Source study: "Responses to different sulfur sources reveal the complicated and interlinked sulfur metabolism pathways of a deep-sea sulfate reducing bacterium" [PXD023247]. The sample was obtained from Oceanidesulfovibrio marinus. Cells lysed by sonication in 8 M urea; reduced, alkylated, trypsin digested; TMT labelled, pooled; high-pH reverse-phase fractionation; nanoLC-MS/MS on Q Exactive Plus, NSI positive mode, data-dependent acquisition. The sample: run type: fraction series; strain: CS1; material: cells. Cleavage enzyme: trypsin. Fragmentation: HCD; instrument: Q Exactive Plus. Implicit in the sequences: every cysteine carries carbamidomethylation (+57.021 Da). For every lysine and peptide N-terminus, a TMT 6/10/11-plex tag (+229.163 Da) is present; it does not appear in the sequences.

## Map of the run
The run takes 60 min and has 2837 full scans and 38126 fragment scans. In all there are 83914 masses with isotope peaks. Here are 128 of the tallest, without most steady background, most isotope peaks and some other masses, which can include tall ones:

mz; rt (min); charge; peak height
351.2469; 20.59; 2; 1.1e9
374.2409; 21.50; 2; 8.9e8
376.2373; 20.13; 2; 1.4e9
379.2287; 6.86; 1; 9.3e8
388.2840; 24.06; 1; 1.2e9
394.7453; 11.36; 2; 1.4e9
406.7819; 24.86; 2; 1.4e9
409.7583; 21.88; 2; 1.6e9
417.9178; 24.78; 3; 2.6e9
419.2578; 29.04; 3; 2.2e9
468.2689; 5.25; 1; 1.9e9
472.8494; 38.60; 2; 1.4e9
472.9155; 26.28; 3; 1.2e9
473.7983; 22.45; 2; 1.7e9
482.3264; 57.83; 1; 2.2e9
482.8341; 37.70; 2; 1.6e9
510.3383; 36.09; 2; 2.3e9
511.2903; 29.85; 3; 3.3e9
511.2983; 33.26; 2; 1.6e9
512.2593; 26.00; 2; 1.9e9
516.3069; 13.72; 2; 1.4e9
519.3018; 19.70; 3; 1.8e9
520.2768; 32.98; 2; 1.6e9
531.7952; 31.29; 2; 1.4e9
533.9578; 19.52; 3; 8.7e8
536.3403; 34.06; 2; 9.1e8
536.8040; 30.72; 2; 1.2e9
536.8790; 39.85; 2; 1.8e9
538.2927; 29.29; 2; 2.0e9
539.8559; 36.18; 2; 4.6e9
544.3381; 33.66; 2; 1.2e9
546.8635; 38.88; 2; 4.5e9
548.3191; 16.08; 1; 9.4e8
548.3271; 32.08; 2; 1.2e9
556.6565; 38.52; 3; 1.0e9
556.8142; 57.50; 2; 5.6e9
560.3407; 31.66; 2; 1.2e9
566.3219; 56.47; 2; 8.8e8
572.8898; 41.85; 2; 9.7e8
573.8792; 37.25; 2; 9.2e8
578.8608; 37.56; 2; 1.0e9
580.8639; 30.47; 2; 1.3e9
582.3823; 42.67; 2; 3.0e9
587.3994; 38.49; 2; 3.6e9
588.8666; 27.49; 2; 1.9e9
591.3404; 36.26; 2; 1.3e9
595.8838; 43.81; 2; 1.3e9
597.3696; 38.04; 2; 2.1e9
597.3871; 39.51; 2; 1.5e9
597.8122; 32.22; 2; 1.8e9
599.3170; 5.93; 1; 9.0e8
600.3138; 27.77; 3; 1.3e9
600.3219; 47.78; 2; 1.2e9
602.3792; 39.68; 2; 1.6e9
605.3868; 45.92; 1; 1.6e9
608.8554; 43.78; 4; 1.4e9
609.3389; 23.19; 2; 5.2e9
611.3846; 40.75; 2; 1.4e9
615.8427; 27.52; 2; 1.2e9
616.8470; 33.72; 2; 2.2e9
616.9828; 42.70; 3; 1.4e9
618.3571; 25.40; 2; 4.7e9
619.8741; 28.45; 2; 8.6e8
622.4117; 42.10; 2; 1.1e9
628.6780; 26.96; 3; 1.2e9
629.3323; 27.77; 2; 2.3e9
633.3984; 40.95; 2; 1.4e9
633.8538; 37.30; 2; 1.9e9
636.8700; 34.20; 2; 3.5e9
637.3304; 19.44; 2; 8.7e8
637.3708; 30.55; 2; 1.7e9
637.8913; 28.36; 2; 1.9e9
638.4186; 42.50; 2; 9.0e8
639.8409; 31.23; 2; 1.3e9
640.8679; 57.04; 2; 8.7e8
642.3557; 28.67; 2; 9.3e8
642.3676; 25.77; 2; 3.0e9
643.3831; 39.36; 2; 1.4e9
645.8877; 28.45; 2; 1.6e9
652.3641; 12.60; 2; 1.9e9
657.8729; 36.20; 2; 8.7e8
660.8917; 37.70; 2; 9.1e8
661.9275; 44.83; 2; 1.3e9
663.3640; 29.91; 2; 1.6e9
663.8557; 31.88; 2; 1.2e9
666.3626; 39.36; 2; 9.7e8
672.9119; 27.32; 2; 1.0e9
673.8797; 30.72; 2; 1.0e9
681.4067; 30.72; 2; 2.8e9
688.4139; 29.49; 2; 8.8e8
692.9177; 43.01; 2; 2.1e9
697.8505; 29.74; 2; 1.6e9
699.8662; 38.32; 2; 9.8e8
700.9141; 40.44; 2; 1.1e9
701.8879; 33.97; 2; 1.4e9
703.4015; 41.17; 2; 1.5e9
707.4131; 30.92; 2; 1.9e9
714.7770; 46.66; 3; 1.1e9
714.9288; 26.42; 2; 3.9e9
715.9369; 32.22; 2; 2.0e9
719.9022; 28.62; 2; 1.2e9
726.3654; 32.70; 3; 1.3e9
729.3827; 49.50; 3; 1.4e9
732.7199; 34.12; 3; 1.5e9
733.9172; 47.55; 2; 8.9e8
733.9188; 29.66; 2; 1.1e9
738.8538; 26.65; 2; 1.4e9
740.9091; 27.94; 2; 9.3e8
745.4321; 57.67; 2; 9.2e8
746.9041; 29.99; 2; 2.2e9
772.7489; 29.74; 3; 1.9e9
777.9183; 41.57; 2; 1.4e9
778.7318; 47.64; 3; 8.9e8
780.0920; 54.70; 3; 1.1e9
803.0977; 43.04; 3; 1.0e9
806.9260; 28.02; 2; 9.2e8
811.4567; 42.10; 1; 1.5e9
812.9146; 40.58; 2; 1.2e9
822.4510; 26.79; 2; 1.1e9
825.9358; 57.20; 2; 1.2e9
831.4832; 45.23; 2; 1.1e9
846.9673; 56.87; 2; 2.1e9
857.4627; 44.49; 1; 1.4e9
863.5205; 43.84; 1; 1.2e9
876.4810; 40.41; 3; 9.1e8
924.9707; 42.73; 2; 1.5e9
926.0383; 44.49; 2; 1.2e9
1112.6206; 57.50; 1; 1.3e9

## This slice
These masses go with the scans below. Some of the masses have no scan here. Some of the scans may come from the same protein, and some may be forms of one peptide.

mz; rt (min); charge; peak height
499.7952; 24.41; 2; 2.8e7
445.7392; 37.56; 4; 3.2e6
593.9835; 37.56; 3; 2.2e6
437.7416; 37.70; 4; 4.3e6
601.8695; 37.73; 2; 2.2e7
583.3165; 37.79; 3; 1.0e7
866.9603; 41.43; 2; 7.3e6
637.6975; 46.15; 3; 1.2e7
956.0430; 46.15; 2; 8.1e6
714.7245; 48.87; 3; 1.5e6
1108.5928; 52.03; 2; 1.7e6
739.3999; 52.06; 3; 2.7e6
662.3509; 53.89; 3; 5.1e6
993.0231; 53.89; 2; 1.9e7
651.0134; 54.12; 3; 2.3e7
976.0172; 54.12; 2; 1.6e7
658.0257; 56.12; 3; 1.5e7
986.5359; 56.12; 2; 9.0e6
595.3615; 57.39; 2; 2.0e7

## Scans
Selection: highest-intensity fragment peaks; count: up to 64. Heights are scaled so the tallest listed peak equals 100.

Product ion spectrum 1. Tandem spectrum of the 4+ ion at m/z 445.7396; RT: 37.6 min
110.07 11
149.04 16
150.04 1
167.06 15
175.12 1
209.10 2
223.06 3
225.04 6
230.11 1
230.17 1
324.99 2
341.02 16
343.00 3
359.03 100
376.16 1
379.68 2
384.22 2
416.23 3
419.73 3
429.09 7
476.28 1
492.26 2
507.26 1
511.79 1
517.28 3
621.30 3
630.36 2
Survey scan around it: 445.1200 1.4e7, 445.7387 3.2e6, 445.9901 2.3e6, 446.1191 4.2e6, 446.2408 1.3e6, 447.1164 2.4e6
Leading candidate: ADTLHALAHEVW(diox)R - 75%
From: DNA helicase UvrD (E8L03_15535, A0ABX6NKU3), if the peptide is right
Labelled peaks: H immonium = 110.07 | y1 = 175.12 | intact tag = 230.17 | y2-NH3 = 376.16 | y5++ = 379.68 | b5++ = 384.22 | b2 = 416.23 | b6++ = 419.73 | b7++ = 476.28 | y3 = 492.26 | y8++ = 507.26 | b8++ = 511.79 | b3 = 517.28 | y4 = 621.30 | b4 = 630.36

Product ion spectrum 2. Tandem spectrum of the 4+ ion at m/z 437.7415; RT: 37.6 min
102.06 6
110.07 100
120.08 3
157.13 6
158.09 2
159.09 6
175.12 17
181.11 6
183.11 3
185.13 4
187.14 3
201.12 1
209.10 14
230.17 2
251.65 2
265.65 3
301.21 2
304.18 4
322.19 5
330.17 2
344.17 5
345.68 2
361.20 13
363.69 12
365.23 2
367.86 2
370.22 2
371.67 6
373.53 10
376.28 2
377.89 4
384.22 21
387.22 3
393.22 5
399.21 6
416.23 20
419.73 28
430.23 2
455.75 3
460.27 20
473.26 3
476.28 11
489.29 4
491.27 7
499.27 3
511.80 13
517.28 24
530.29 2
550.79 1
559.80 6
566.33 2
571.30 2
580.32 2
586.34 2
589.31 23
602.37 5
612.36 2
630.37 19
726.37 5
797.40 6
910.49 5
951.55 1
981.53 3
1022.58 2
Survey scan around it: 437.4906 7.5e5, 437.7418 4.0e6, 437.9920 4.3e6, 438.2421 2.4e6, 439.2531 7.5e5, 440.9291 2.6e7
Leading candidate: ADTLHALAHEVWR - 99%
From: DNA helicase UvrD (E8L03_15535, A0ABX6NKU3)
Labelled peaks: E immonium = 102.06 | H immonium = 110.07 | internal AL-CO = 157.13 | y1-NH3 = 158.09 | W immonium = 159.09 | y1 = 175.12 | internal HA-CO = 181.11 | internal AL = 185.13 | internal HA = 209.10 | intact tag = 230.17 | b1 = 301.21 | internal LHA = 322.19 | internal DTL = 330.17 | y2-NH3 = 344.17 | y2 = 361.20 | y5++ = 363.69 | y9+++ = 373.53 | b5++ = 384.22 | b9+++ = 387.22 | internal HALA = 393.22 | y6++ = 399.21 | b2 = 416.23 | b6++ = 419.73 | b10+++ = 430.23 | y7++ = 455.75 | y3 = 460.27 | b7++ = 476.28 | a3 = 489.29 | y8++ = 491.27 | b3-H2O = 499.27 | b8++ = 511.80 | b3 = 517.28 | y9-H2O++ = 550.79 | y9++ = 559.80 | y4-H2O = 571.30 | b9++ = 580.32 | y4 = 589.31 | a4 = 602.37 | b4-H2O = 612.36 | b4 = 630.37 | y5 = 726.37 | y6 = 797.40 | y7 = 910.49 | b7 = 951.55 | y8 = 981.53 | b8 = 1022.58

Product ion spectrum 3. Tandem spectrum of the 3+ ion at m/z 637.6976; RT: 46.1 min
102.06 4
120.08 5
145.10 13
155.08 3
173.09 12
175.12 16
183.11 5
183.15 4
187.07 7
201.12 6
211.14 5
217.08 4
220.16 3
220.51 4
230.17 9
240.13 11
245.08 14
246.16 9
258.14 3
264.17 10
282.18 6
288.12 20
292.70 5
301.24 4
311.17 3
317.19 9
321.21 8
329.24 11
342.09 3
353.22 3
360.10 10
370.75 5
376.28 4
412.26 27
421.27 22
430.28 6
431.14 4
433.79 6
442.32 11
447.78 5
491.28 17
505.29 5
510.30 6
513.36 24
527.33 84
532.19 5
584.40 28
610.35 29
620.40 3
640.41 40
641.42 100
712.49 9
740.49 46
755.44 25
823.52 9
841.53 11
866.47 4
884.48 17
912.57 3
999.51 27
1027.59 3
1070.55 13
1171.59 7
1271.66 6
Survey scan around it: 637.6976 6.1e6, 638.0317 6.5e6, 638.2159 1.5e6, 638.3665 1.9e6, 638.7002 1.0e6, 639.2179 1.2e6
Leading candidate: VLAAGVTADEDLPLAAR - 99%
From: Molybdopterin molybdenumtransferase (E8L03_06910, A0ABX6NDJ7)
Labelled peaks: E immonium = 102.06 | internal TA-CO = 145.10 | internal TA-H2O = 155.08 | internal TA = 173.09 | y1 = 175.12 | internal VT-H2O = 183.11 | internal LP-CO = 183.15 | internal AD = 187.07 | internal VT = 201.12 | internal LP = 211.14 | internal DE-CO = 217.08 | intact tag = 230.17 | internal GVT-H2O = 240.13 | internal DE = 245.08 | y2 = 246.16 | internal GVT = 258.14 | y5++ = 264.17 | internal PLA = 282.18 | internal TAD = 288.12 | a1 = 301.24 | y3 = 317.19 | b1 = 329.24 | internal DED-H2O = 342.09 | internal PLAA = 353.22 | internal DED = 360.10 | y4-H2O = 412.26 | y4 = 430.28 | internal ADED = 431.14 | b2 = 442.32 | y5-NH3 = 510.30 | b3 = 513.36 | y5 = 527.33 | b4 = 584.40 | y6 = 640.41 | b5 = 641.42 | a6 = 712.49 | b6 = 740.49 | y7 = 755.44 | b7-H2O = 823.52 | b7 = 841.53 | y8-H2O = 866.47 | y8 = 884.48 | b8 = 912.57 | y9 = 999.51 | b9 = 1027.59 | y10 = 1070.55 | y11 = 1171.59 | b11 = 1271.66

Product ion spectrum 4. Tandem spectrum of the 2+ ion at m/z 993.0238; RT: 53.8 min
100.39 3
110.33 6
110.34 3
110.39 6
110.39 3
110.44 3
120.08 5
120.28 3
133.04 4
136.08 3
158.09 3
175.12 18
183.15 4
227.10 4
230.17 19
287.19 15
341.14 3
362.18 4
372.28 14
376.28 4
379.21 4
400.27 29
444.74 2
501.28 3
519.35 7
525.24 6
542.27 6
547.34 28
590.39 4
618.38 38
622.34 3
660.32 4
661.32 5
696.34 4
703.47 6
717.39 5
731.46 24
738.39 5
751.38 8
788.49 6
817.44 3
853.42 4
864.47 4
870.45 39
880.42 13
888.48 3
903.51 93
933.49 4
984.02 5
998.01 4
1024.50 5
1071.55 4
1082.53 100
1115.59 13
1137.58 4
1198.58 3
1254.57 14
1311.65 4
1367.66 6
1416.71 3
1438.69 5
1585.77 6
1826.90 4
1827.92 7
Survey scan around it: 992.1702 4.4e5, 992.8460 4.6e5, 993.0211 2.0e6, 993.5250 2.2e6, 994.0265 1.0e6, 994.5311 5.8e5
Leading candidate: GLFAIGDPDQSIYGFR - 99%
From: DNA helicase UvrD (E8L03_15535, A0ABX6NKU3)
Labelled peaks: F immonium = 120.08 | Y immonium = 136.08 | y1-NH3 = 158.09 | y1 = 175.12 | intact tag = 230.17 | b1 = 287.19 | internal PDQ = 341.14 | y3-NH3 = 362.18 | a2 = 372.28 | y3 = 379.21 | b2 = 400.27 | a3 = 519.35 | y4-NH3 = 525.24 | y4 = 542.27 | b3 = 547.34 | a4 = 590.39 | b4 = 618.38 | a5 = 703.47 | b5 = 731.46 | b6 = 788.49 | y7-NH3 = 853.42 | y7 = 870.45 | b7 = 903.51 | prec-H2O++ = 984.02 | y9 = 1082.53 | b9 = 1115.59 | y11 = 1254.57 | y12 = 1367.66 | y13 = 1438.69 | y14 = 1585.77

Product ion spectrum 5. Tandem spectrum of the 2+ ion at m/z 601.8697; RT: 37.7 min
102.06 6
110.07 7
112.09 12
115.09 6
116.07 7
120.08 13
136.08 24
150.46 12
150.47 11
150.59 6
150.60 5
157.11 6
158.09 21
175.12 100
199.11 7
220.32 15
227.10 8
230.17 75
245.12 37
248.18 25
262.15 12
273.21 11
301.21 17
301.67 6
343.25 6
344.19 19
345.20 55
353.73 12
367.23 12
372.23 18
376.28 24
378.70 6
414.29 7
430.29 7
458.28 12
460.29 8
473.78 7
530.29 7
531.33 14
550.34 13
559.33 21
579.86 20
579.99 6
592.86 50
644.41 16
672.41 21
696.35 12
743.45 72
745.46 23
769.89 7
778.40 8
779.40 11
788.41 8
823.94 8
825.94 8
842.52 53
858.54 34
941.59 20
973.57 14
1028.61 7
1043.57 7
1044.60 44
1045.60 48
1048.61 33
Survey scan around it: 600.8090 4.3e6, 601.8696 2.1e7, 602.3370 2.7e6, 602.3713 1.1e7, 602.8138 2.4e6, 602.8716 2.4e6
Leading candidate: DLTLAVVSR - 99%
From: Molybdopterin molybdenumtransferase (E8L03_06910, A0ABX6NDJ7)
Labelled peaks: R-NH3 immonium = 112.09 | y1-H2O = 157.11 | y1-NH3 = 158.09 | y1 = 175.12 | intact tag = 230.17 | y2-NH3 = 245.12 | y2 = 262.15 | y3-NH3 = 344.19 | b1 = 345.20 | a2 = 430.29 | b2 = 458.28 | y4 = 460.29 | y5 = 531.33 | b3 = 559.33 | prec-H2O++ = 592.86 | y6 = 644.41 | b4 = 672.41 | b5 = 743.45 | y7 = 745.46 | b6 = 842.52 | y8 = 858.54 | b7 = 941.59

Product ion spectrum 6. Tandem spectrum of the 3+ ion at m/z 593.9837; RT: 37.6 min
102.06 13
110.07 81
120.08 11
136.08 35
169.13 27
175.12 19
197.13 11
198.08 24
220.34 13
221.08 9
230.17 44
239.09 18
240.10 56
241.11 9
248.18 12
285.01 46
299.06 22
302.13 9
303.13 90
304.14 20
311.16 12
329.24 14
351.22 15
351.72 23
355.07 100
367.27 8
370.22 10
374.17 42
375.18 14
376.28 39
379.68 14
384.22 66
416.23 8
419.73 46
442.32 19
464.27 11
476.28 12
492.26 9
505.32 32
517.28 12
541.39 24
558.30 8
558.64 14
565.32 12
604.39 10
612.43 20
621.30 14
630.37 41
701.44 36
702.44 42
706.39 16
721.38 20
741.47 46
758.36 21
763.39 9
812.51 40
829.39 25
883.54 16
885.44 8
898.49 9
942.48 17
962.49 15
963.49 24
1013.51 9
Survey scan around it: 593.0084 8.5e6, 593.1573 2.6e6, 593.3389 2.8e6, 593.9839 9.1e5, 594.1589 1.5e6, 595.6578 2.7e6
Against scan 2, this peptide measures about 31.99 Da heavier. Shared peaks include that scan's b2, b3, b4, b5++, b6++, b7++ and y1. Moved by the same mass, divided by the ion's charge: scan 2's y3 to 492.26, y4 to 621.30, y5 to 758.36, y5++ to 379.68, y6 to 829.39.
Leading candidate: ADTLHALAHEVW(diox)R - 90%
From: DNA helicase UvrD (E8L03_15535, A0ABX6NKU3)
Labelled peaks: E immonium = 102.06 | H immonium = 110.07 | y1 = 175.12 | intact tag = 230.17 | y2-H2O = 375.18 | y5++ = 379.68 | b5++ = 384.22 | b2 = 416.23 | b6++ = 419.73 | b7++ = 476.28 | y3 = 492.26 | b3 = 517.28 | y4 = 621.30 | b4 = 630.37 | y5 = 758.36 | y6 = 829.39 | y7 = 942.48 | y8 = 1013.51

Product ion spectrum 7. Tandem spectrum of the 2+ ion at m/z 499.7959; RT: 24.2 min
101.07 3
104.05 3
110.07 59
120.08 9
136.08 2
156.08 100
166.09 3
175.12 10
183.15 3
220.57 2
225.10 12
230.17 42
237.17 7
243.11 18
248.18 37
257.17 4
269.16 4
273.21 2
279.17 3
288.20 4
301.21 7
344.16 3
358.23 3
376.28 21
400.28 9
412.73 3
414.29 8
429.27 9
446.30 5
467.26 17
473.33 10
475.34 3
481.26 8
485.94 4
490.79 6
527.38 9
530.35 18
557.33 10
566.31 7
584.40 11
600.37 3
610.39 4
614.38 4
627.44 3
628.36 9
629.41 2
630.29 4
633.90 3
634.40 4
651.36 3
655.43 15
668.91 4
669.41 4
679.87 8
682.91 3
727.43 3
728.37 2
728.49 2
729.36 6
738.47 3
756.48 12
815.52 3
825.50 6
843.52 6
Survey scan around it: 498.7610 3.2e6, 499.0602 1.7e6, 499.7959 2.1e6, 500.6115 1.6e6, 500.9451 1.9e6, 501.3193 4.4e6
Leading candidate: ALLGATSH - 99%
From: DNA helicase UvrD (E8L03_15535, A0ABX6NKU3)
Labelled peaks: H immonium = 110.07 | y1 = 156.08 | y2-H2O = 225.10 | intact tag = 230.17 | y2 = 243.11 | a1 = 273.21 | b1 = 301.21 | y3 = 344.16 | b2 = 414.29 | prec-H2O++ = 490.79 | b3 = 527.38 | b4 = 584.40 | a5 = 627.44 | b5 = 655.43 | a6 = 728.49 | b6-H2O = 738.47 | b6 = 756.48 | a7 = 815.52 | b7-H2O = 825.50 | b7 = 843.52

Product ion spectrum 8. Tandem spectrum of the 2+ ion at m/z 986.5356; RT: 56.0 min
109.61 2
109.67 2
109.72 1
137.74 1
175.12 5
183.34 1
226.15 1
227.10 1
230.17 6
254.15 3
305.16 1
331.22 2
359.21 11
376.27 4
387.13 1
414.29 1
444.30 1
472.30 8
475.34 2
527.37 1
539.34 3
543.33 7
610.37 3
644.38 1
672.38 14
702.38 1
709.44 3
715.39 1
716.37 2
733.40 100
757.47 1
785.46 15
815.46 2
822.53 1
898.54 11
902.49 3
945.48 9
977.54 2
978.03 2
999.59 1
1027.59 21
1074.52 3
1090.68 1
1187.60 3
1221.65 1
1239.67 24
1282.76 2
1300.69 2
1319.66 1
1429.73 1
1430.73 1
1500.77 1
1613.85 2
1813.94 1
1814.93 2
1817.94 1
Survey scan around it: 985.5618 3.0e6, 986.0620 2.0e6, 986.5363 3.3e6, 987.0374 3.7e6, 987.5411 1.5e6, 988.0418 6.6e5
Leading candidate: ELAELLEPDPGSGLFR - 99%
From: DNA helicase UvrD (E8L03_15535, A0ABX6NKU3)
Labelled peaks: y1 = 175.12 | internal EP = 227.10 | intact tag = 230.17 | y2-NH3 = 305.16 | a1 = 331.22 | b1 = 359.21 | a2 = 444.30 | b2 = 472.30 | b3 = 543.33 | a4 = 644.38 | b4 = 672.38 | y7-H2O = 715.39 | y7-NH3 = 716.37 | y7 = 733.40 | a5 = 757.47 | b5 = 785.46 | b6 = 898.54 | y9 = 945.48 | prec-NH3++ = 978.03 | a7 = 999.59 | b7 = 1027.59 | y10 = 1074.52 | y11 = 1187.60 | b9-H2O = 1221.65 | b9 = 1239.67 | y12 = 1300.69 | y13 = 1429.73 | y13 iso1 = 1430.73 | y14 = 1500.77 | y15 = 1613.85

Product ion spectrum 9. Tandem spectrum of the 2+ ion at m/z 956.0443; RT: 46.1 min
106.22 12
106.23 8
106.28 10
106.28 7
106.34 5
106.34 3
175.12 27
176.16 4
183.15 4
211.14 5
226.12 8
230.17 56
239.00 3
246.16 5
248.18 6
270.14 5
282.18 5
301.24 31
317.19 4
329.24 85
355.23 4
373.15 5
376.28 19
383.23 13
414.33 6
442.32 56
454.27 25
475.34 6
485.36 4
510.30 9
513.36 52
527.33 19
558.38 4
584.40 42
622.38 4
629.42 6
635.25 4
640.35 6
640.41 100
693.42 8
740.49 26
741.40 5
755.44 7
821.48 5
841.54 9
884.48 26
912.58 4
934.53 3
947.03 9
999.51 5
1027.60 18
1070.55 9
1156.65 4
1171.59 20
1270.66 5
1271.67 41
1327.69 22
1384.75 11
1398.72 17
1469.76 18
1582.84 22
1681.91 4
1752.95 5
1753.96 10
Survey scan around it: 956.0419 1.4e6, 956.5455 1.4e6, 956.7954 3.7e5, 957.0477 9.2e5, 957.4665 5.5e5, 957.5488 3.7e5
The same neutral mass as scan 3, in a different charge state and at about the same time. Recurring here: that scan's y3, y5, y6, y7, y8, y9, y10 and y11.
Leading candidate: VLAAGVTADEDLPLAAR - 99%
From: Molybdopterin molybdenumtransferase (E8L03_06910, A0ABX6NDJ7)
Labelled peaks: y1 = 175.12 | internal LP-CO = 183.15 | internal LP = 211.14 | intact tag = 230.17 | y2 = 246.16 | internal PLA = 282.18 | a1 = 301.24 | y3 = 317.19 | b1 = 329.24 | a2 = 414.33 | b2 = 442.32 | a3 = 485.36 | y5-NH3 = 510.30 | b3 = 513.36 | y5 = 527.33 | b4 = 584.40 | y6 = 640.41 | b6 = 740.49 | y7 = 755.44 | b7 = 841.54 | y8 = 884.48 | b8 = 912.58 | prec-H2O++ = 947.03 | y9 = 999.51 | b9 = 1027.60 | y10 = 1070.55 | b10 = 1156.65 | y11 = 1171.59 | y12 = 1270.66 | b11 = 1271.67 | y13 = 1327.69 | b12 = 1384.75 | y14 = 1398.72 | y15 = 1469.76 | y16 = 1582.84

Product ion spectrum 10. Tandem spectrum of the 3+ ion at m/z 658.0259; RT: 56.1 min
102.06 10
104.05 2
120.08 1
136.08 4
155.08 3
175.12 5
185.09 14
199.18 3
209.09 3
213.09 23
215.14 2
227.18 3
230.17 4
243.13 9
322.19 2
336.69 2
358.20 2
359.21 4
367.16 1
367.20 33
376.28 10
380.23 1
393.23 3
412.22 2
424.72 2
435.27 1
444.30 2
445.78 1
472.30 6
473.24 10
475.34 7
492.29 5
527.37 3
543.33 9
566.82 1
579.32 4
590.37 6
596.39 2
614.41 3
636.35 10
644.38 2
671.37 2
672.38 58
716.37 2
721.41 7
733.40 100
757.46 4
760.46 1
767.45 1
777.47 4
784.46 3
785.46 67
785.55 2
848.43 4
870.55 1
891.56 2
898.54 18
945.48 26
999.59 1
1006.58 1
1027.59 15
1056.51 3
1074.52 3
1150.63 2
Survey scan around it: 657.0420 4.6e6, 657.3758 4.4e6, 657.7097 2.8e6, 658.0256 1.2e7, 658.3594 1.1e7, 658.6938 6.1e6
The same neutral mass as scan 8, at another charge and at about the same time. The peaks in common include scan 8's b4, b5, b6, b7, y1, y7, y9 and y10.
Leading candidate: ELAELLEPDPGSGLFR - 99%
From: DNA helicase UvrD (E8L03_15535, A0ABX6NKU3)
Labelled peaks: E immonium = 102.06 | F immonium = 120.08 | internal PG = 155.08 | y1 = 175.12 | internal PD-CO = 185.09 | internal LL-CO = 199.18 | internal PD = 213.09 | internal EL-CO = 215.14 | internal LL = 227.18 | intact tag = 230.17 | internal EL = 243.13 | y2 = 322.19 | y7-H2O++ = 358.20 | b1 = 359.21 | internal PDPG = 367.16 | y7++ = 367.20 | internal PGSGL = 412.22 | y8++ = 424.72 | y3 = 435.27 | a2 = 444.30 | b2 = 472.30 | y9++ = 473.24 | y4 = 492.29 | b3 = 543.33 | y5 = 579.32 | y6 = 636.35 | a4 = 644.38 | b4 = 672.38 | y7-NH3 = 716.37 | y7 = 733.40 | a5 = 757.46 | b5-H2O = 767.45 | b5 = 785.46 | y8 = 848.43 | a6 = 870.55 | b6 = 898.54 | y9 = 945.48 | a7 = 999.59 | b7 = 1027.59 | y10-H2O = 1056.51 | y10 = 1074.52
Looks chimeric with: ALISYLDSGVMDVK (3+, m/z 657.04): y1 = 376.28 | y2 = 475.34 | b3 = 527.37 | y3 = 590.37 | b4 = 614.41 | y4 = 721.41 | b5 = 777.47

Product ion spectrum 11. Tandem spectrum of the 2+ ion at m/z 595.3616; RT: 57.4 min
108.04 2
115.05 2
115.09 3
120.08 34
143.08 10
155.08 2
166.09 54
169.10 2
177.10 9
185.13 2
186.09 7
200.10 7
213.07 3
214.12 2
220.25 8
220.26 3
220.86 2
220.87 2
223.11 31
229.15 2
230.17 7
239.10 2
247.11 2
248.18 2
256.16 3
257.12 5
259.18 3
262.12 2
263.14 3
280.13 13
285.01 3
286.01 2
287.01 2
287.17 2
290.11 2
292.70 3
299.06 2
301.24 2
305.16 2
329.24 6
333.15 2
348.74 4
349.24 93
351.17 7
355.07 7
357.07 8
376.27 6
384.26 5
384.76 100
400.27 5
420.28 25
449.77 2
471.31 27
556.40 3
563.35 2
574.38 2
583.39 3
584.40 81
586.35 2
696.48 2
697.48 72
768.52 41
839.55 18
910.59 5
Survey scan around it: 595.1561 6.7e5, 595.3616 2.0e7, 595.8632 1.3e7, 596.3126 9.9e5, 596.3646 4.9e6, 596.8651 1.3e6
Leading candidate: VAAILAAAGGF - 99%
From: DNA helicase UvrD (E8L03_15535, A0ABX6NKU3)
Labelled peaks: internal GG = 115.05 | internal AA-CO = 115.09 | F immonium = 120.08 | internal AA = 143.08 | y1 = 166.09 | internal AI = 185.13 | internal AGG = 186.09 | internal AAG = 200.10 | internal AAA = 214.12 | y2 = 223.11 | intact tag = 230.17 | internal AAI = 256.16 | internal AAGG = 257.12 | y3-H2O = 262.12 | y3 = 280.13 | a1 = 301.24 | b1 = 329.24 | y4-H2O = 333.15 | y4 = 351.17 | b2 = 400.27 | b3 = 471.31 | a4 = 556.40 | b4 = 584.40 | prec-H2O++ = 586.35 | b5 = 697.48 | b6 = 768.52 | b7 = 839.55 | b8 = 910.59

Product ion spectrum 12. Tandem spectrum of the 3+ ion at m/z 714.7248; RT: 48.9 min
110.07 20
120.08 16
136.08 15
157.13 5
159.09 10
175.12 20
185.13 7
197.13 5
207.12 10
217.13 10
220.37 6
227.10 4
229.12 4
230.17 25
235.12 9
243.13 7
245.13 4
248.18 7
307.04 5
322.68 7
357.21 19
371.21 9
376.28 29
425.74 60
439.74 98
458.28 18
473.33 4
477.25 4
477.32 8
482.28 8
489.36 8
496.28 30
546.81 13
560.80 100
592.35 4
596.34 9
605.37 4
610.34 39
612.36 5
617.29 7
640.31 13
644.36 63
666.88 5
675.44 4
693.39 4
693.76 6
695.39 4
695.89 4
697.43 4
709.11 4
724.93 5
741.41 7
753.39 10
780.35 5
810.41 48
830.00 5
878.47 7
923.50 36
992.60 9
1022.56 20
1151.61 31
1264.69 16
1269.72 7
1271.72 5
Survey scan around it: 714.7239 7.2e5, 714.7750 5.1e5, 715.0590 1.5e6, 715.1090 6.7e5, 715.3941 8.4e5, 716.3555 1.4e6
Leading candidate: EVWPHLEVIGLSTNYR - 99%
From: DNA helicase UvrD (E8L03_15535, A0ABX6NKU3)
Labelled peaks: H immonium = 110.07 | Y immonium = 136.08 | W immonium = 159.09 | y1 = 175.12 | internal PH-CO = 207.12 | internal EV = 229.12 | intact tag = 230.17 | internal PH = 235.12 | internal LE = 243.13 | b5++ = 439.74 | b2 = 458.28 | internal PHLE = 477.25 | b6++ = 496.28 | b7++ = 560.80 | b8++ = 610.34 | y5 = 640.31 | b3 = 644.36 | b9++ = 666.88 | b10++ = 695.39 | b10++ iso1 = 695.89 | b4 = 741.41 | y6 = 753.39 | y7 = 810.41 | b5 = 878.47 | y8 = 923.50 | y9 = 1022.56 | y10 = 1151.61 | y11 = 1264.69

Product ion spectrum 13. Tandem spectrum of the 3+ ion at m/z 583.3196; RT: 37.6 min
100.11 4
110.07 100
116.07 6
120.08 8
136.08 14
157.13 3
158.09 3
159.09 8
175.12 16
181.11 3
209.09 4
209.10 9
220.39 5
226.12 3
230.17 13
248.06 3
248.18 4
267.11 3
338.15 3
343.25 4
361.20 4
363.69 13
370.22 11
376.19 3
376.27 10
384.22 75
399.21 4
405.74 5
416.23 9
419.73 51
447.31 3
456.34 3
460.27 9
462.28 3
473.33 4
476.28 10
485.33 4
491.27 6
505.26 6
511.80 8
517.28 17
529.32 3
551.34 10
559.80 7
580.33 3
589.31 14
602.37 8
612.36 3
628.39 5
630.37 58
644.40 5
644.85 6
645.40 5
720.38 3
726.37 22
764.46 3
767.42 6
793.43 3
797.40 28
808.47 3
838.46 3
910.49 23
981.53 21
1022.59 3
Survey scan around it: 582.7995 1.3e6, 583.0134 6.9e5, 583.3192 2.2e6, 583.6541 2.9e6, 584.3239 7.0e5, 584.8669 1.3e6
Same neutral mass as scan 2, at another charge and at about the same time. Shared peaks include that scan's y5, y5++, y6, y6++, y7, y8, y8++ and y9++.
Leading candidate: ADTLHALAHEVWR - 99%
From: DNA helicase UvrD (E8L03_15535, A0ABX6NKU3)
Labelled peaks: H immonium = 110.07 | y1-NH3 = 158.09 | W immonium = 159.09 | y1 = 175.12 | internal HA-CO = 181.11 | internal HA = 209.10 | intact tag = 230.17 | internal HE = 267.11 | internal AHE = 338.15 | y2 = 361.20 | y5++ = 363.69 | b5++ = 384.22 | y6++ = 399.21 | b2 = 416.23 | b6++ = 419.73 | y3 = 460.27 | b7++ = 476.28 | y8++ = 491.27 | b8++ = 511.80 | b3 = 517.28 | y9++ = 559.80 | b9++ = 580.33 | y4 = 589.31 | a4 = 602.37 | b4-H2O = 612.36 | b4 = 630.37 | b10++ = 644.85 | y5 = 726.37 | b5 = 767.42 | y6 = 797.40 | b6 = 838.46 | y7 = 910.49 | y8 = 981.53 | b8 = 1022.59

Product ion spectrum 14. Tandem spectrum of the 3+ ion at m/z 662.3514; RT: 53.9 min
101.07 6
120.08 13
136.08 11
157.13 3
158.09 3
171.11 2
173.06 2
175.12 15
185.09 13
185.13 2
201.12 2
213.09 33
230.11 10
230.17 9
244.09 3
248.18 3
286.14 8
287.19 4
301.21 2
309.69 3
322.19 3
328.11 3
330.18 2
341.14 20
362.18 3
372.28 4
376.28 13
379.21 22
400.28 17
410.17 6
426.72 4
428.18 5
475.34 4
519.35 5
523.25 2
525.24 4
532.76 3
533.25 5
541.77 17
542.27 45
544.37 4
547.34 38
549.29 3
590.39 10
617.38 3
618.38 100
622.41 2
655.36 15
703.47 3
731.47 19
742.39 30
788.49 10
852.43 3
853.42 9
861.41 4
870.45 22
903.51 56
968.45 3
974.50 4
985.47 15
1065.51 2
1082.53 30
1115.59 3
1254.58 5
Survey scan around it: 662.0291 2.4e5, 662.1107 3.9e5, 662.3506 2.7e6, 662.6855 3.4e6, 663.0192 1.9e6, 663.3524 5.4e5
Same neutral mass as scan 4, in a different charge state and at about the same time. Shared peaks include scan 4's b7, b9, y1, y3, y4, y7, y9 and y11.
Leading candidate: GLFAIGDPDQSIYGFR - 99%
From: DNA helicase UvrD (E8L03_15535, A0ABX6NKU3)
Labelled peaks: Q immonium = 101.07 | F immonium = 120.08 | Y immonium = 136.08 | internal AI-CO = 157.13 | y1-NH3 = 158.09 | internal IG = 171.11 | internal GD = 173.06 | y1 = 175.12 | internal DP-CO = 185.09 | internal AI = 185.13 | internal SI = 201.12 | internal DP = 213.09 | intact tag = 230.17 | internal DQ = 244.09 | internal IGD = 286.14 | b1 = 287.19 | y2 = 322.19 | internal DPD = 328.11 | internal PDQ = 341.14 | y3-NH3 = 362.18 | a2 = 372.28 | y3 = 379.21 | b2 = 400.28 | y7-H2O++ = 426.72 | internal PDQS = 428.18 | a3 = 519.35 | y4-NH3 = 525.24 | y9-H2O++ = 532.76 | y9-NH3++ = 533.25 | y9++ = 541.77 | y4 = 542.27 | b3 = 547.34 | a4 = 590.39 | b4 = 618.38 | y5 = 655.36 | a5 = 703.47 | b5 = 731.47 | y6 = 742.39 | b6 = 788.49 | y7-H2O = 852.43 | y7-NH3 = 853.42 | y7 = 870.45 | b7 = 903.51 | y8-NH3 = 968.45 | y8 = 985.47 | y9-NH3 = 1065.51 | y9 = 1082.53 | b9 = 1115.59 | y11 = 1254.58

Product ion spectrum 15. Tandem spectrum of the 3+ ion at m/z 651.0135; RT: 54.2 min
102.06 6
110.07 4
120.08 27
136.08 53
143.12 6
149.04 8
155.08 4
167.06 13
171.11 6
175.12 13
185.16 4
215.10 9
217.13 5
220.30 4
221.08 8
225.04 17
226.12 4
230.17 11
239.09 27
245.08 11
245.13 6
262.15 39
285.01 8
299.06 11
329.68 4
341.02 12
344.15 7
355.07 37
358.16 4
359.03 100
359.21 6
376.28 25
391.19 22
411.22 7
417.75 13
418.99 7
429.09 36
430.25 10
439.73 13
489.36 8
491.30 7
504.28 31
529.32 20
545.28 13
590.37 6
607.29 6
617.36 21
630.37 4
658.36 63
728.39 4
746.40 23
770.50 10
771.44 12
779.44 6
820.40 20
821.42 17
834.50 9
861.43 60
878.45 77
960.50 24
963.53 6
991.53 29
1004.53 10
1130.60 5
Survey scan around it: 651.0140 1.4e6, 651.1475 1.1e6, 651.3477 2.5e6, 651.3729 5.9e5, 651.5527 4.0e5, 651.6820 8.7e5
Leading candidate: EAVEYGLVDEILESR - 99%
From: ATP-dependent Clp protease proteolytic subunit (clpP, A0A6P1ZFE2)
Labelled peaks: E immonium = 102.06 | Y immonium = 136.08 | internal AV-CO = 143.12 | internal AV = 171.11 | y1 = 175.12 | internal VD = 215.10 | intact tag = 230.17 | internal DE = 245.08 | y2-NH3 = 245.13 | y2 = 262.15 | internal VDE = 344.15 | b1 = 359.21 | y3 = 391.19 | b2 = 430.25 | y4 = 504.28 | b3 = 529.32 | y5 = 617.36 | a4 = 630.37 | b4 = 658.36 | y6-H2O = 728.39 | y6 = 746.40 | b5 = 821.42 | y7 = 861.43 | b6 = 878.45 | y8 = 960.50 | a7 = 963.53 | b7 = 991.53 | y10 = 1130.60
Looks chimeric with: FDDVNLALPTM(ox)LK (3+, m/z 651.04): y1 = 376.28 | y2 = 489.36 | b3 = 607.29 | b5 = 820.40 | y5 = 834.50 | b7 = 1004.53

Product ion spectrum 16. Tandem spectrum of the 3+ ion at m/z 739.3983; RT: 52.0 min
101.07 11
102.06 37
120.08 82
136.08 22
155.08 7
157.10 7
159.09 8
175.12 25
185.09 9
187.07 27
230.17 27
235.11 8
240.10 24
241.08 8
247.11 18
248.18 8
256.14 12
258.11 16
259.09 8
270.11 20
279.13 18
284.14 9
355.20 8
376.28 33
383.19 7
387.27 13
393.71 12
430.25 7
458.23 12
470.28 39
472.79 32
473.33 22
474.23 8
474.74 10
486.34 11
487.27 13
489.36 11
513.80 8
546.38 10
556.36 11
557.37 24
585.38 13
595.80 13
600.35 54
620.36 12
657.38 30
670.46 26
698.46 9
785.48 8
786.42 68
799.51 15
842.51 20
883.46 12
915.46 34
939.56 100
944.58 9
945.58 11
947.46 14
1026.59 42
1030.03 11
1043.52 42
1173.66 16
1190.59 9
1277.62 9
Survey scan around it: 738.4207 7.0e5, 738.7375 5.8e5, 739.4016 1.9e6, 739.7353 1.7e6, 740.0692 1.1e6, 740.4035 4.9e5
Leading candidate: AEGLGEEQFSPGDIAVLVR - 99%
From: DNA helicase UvrD (E8L03_15535, A0ABX6NKU3)
Labelled peaks: Q immonium = 101.07 | E immonium = 102.06 | F immonium = 120.08 | internal PG = 155.08 | internal SP-CO = 157.10 | y1 = 175.12 | internal SP = 185.09 | internal EG = 187.07 | intact tag = 230.17 | internal FS = 235.11 | internal EQ-H2O = 240.10 | internal EE-H2O = 241.08 | internal EQ = 258.11 | internal EE = 259.09 | internal PGD = 270.11 | internal PGDI = 383.19 | y3 = 387.27 | b2 = 430.25 | y9++ = 470.28 | y4 = 486.34 | b3 = 487.27 | y10++ = 513.80 | y5 = 557.37 | b4 = 600.35 | b5 = 657.38 | y6 = 670.46 | y7 = 785.48 | b6 = 786.42 | y8 = 842.51 | b7 = 915.46 | y9 = 939.56 | y10 = 1026.59 | b8 = 1043.52 | y11 = 1173.66 | b9 = 1190.59 | b10 = 1277.62

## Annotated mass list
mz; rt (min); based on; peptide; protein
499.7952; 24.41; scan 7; ALLGATSH; DNA helicase UvrD (A0ABX6NKU3)
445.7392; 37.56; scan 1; ADTLHALAHEVW(diox)R (uncertain); DNA helicase UvrD (A0ABX6NKU3), if the peptide is right
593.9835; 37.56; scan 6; ADTLHALAHEVW(diox)R; DNA helicase UvrD (A0ABX6NKU3)
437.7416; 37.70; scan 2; ADTLHALAHEVWR; DNA helicase UvrD (A0ABX6NKU3)
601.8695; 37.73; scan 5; DLTLAVVSR; Molybdopterin molybdenumtransferase (A0ABX6NDJ7)
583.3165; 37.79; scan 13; ADTLHALAHEVWR; DNA helicase UvrD (A0ABX6NKU3)
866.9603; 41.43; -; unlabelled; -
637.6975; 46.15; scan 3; VLAAGVTADEDLPLAAR; Molybdopterin molybdenumtransferase (A0ABX6NDJ7)
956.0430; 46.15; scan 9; VLAAGVTADEDLPLAAR; Molybdopterin molybdenumtransferase (A0ABX6NDJ7)
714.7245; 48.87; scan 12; EVWPHLEVIGLSTNYR; DNA helicase UvrD (A0ABX6NKU3)
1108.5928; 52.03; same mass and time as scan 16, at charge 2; AEGLGEEQFSPGDIAVLVR; DNA helicase UvrD (A0ABX6NKU3)
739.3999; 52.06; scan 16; AEGLGEEQFSPGDIAVLVR; DNA helicase UvrD (A0ABX6NKU3)
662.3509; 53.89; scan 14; GLFAIGDPDQSIYGFR; DNA helicase UvrD (A0ABX6NKU3)
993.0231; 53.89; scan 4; GLFAIGDPDQSIYGFR; DNA helicase UvrD (A0ABX6NKU3)
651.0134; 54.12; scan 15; EAVEYGLVDEILESR; clpP
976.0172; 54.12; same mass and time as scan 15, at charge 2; EAVEYGLVDEILESR; clpP
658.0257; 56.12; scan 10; ELAELLEPDPGSGLFR; DNA helicase UvrD (A0ABX6NKU3)
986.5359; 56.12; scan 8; ELAELLEPDPGSGLFR; DNA helicase UvrD (A0ABX6NKU3)
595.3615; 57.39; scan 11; VAAILAAAGGF; DNA helicase UvrD (A0ABX6NKU3)

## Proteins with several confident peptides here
- Scans 2, 4, 6, 7, 8, 10, 11, 12, 13, 14 and 16: 7 peptides of DNA helicase UvrD (E8L03_15535, A0ABX6NKU3). These scans cover residues 52-67, 556-568, 706-721, 733-748, 802-809, 821-839 and 872-882 of its 1097 residues. Scan 1 may belong here too.
- Scans 3, 5 and 9: 2 peptides of Molybdopterin molybdenumtransferase (E8L03_06910, A0ABX6NDJ7). These scans cover residues 37-53 and 271-279 of its 436 residues.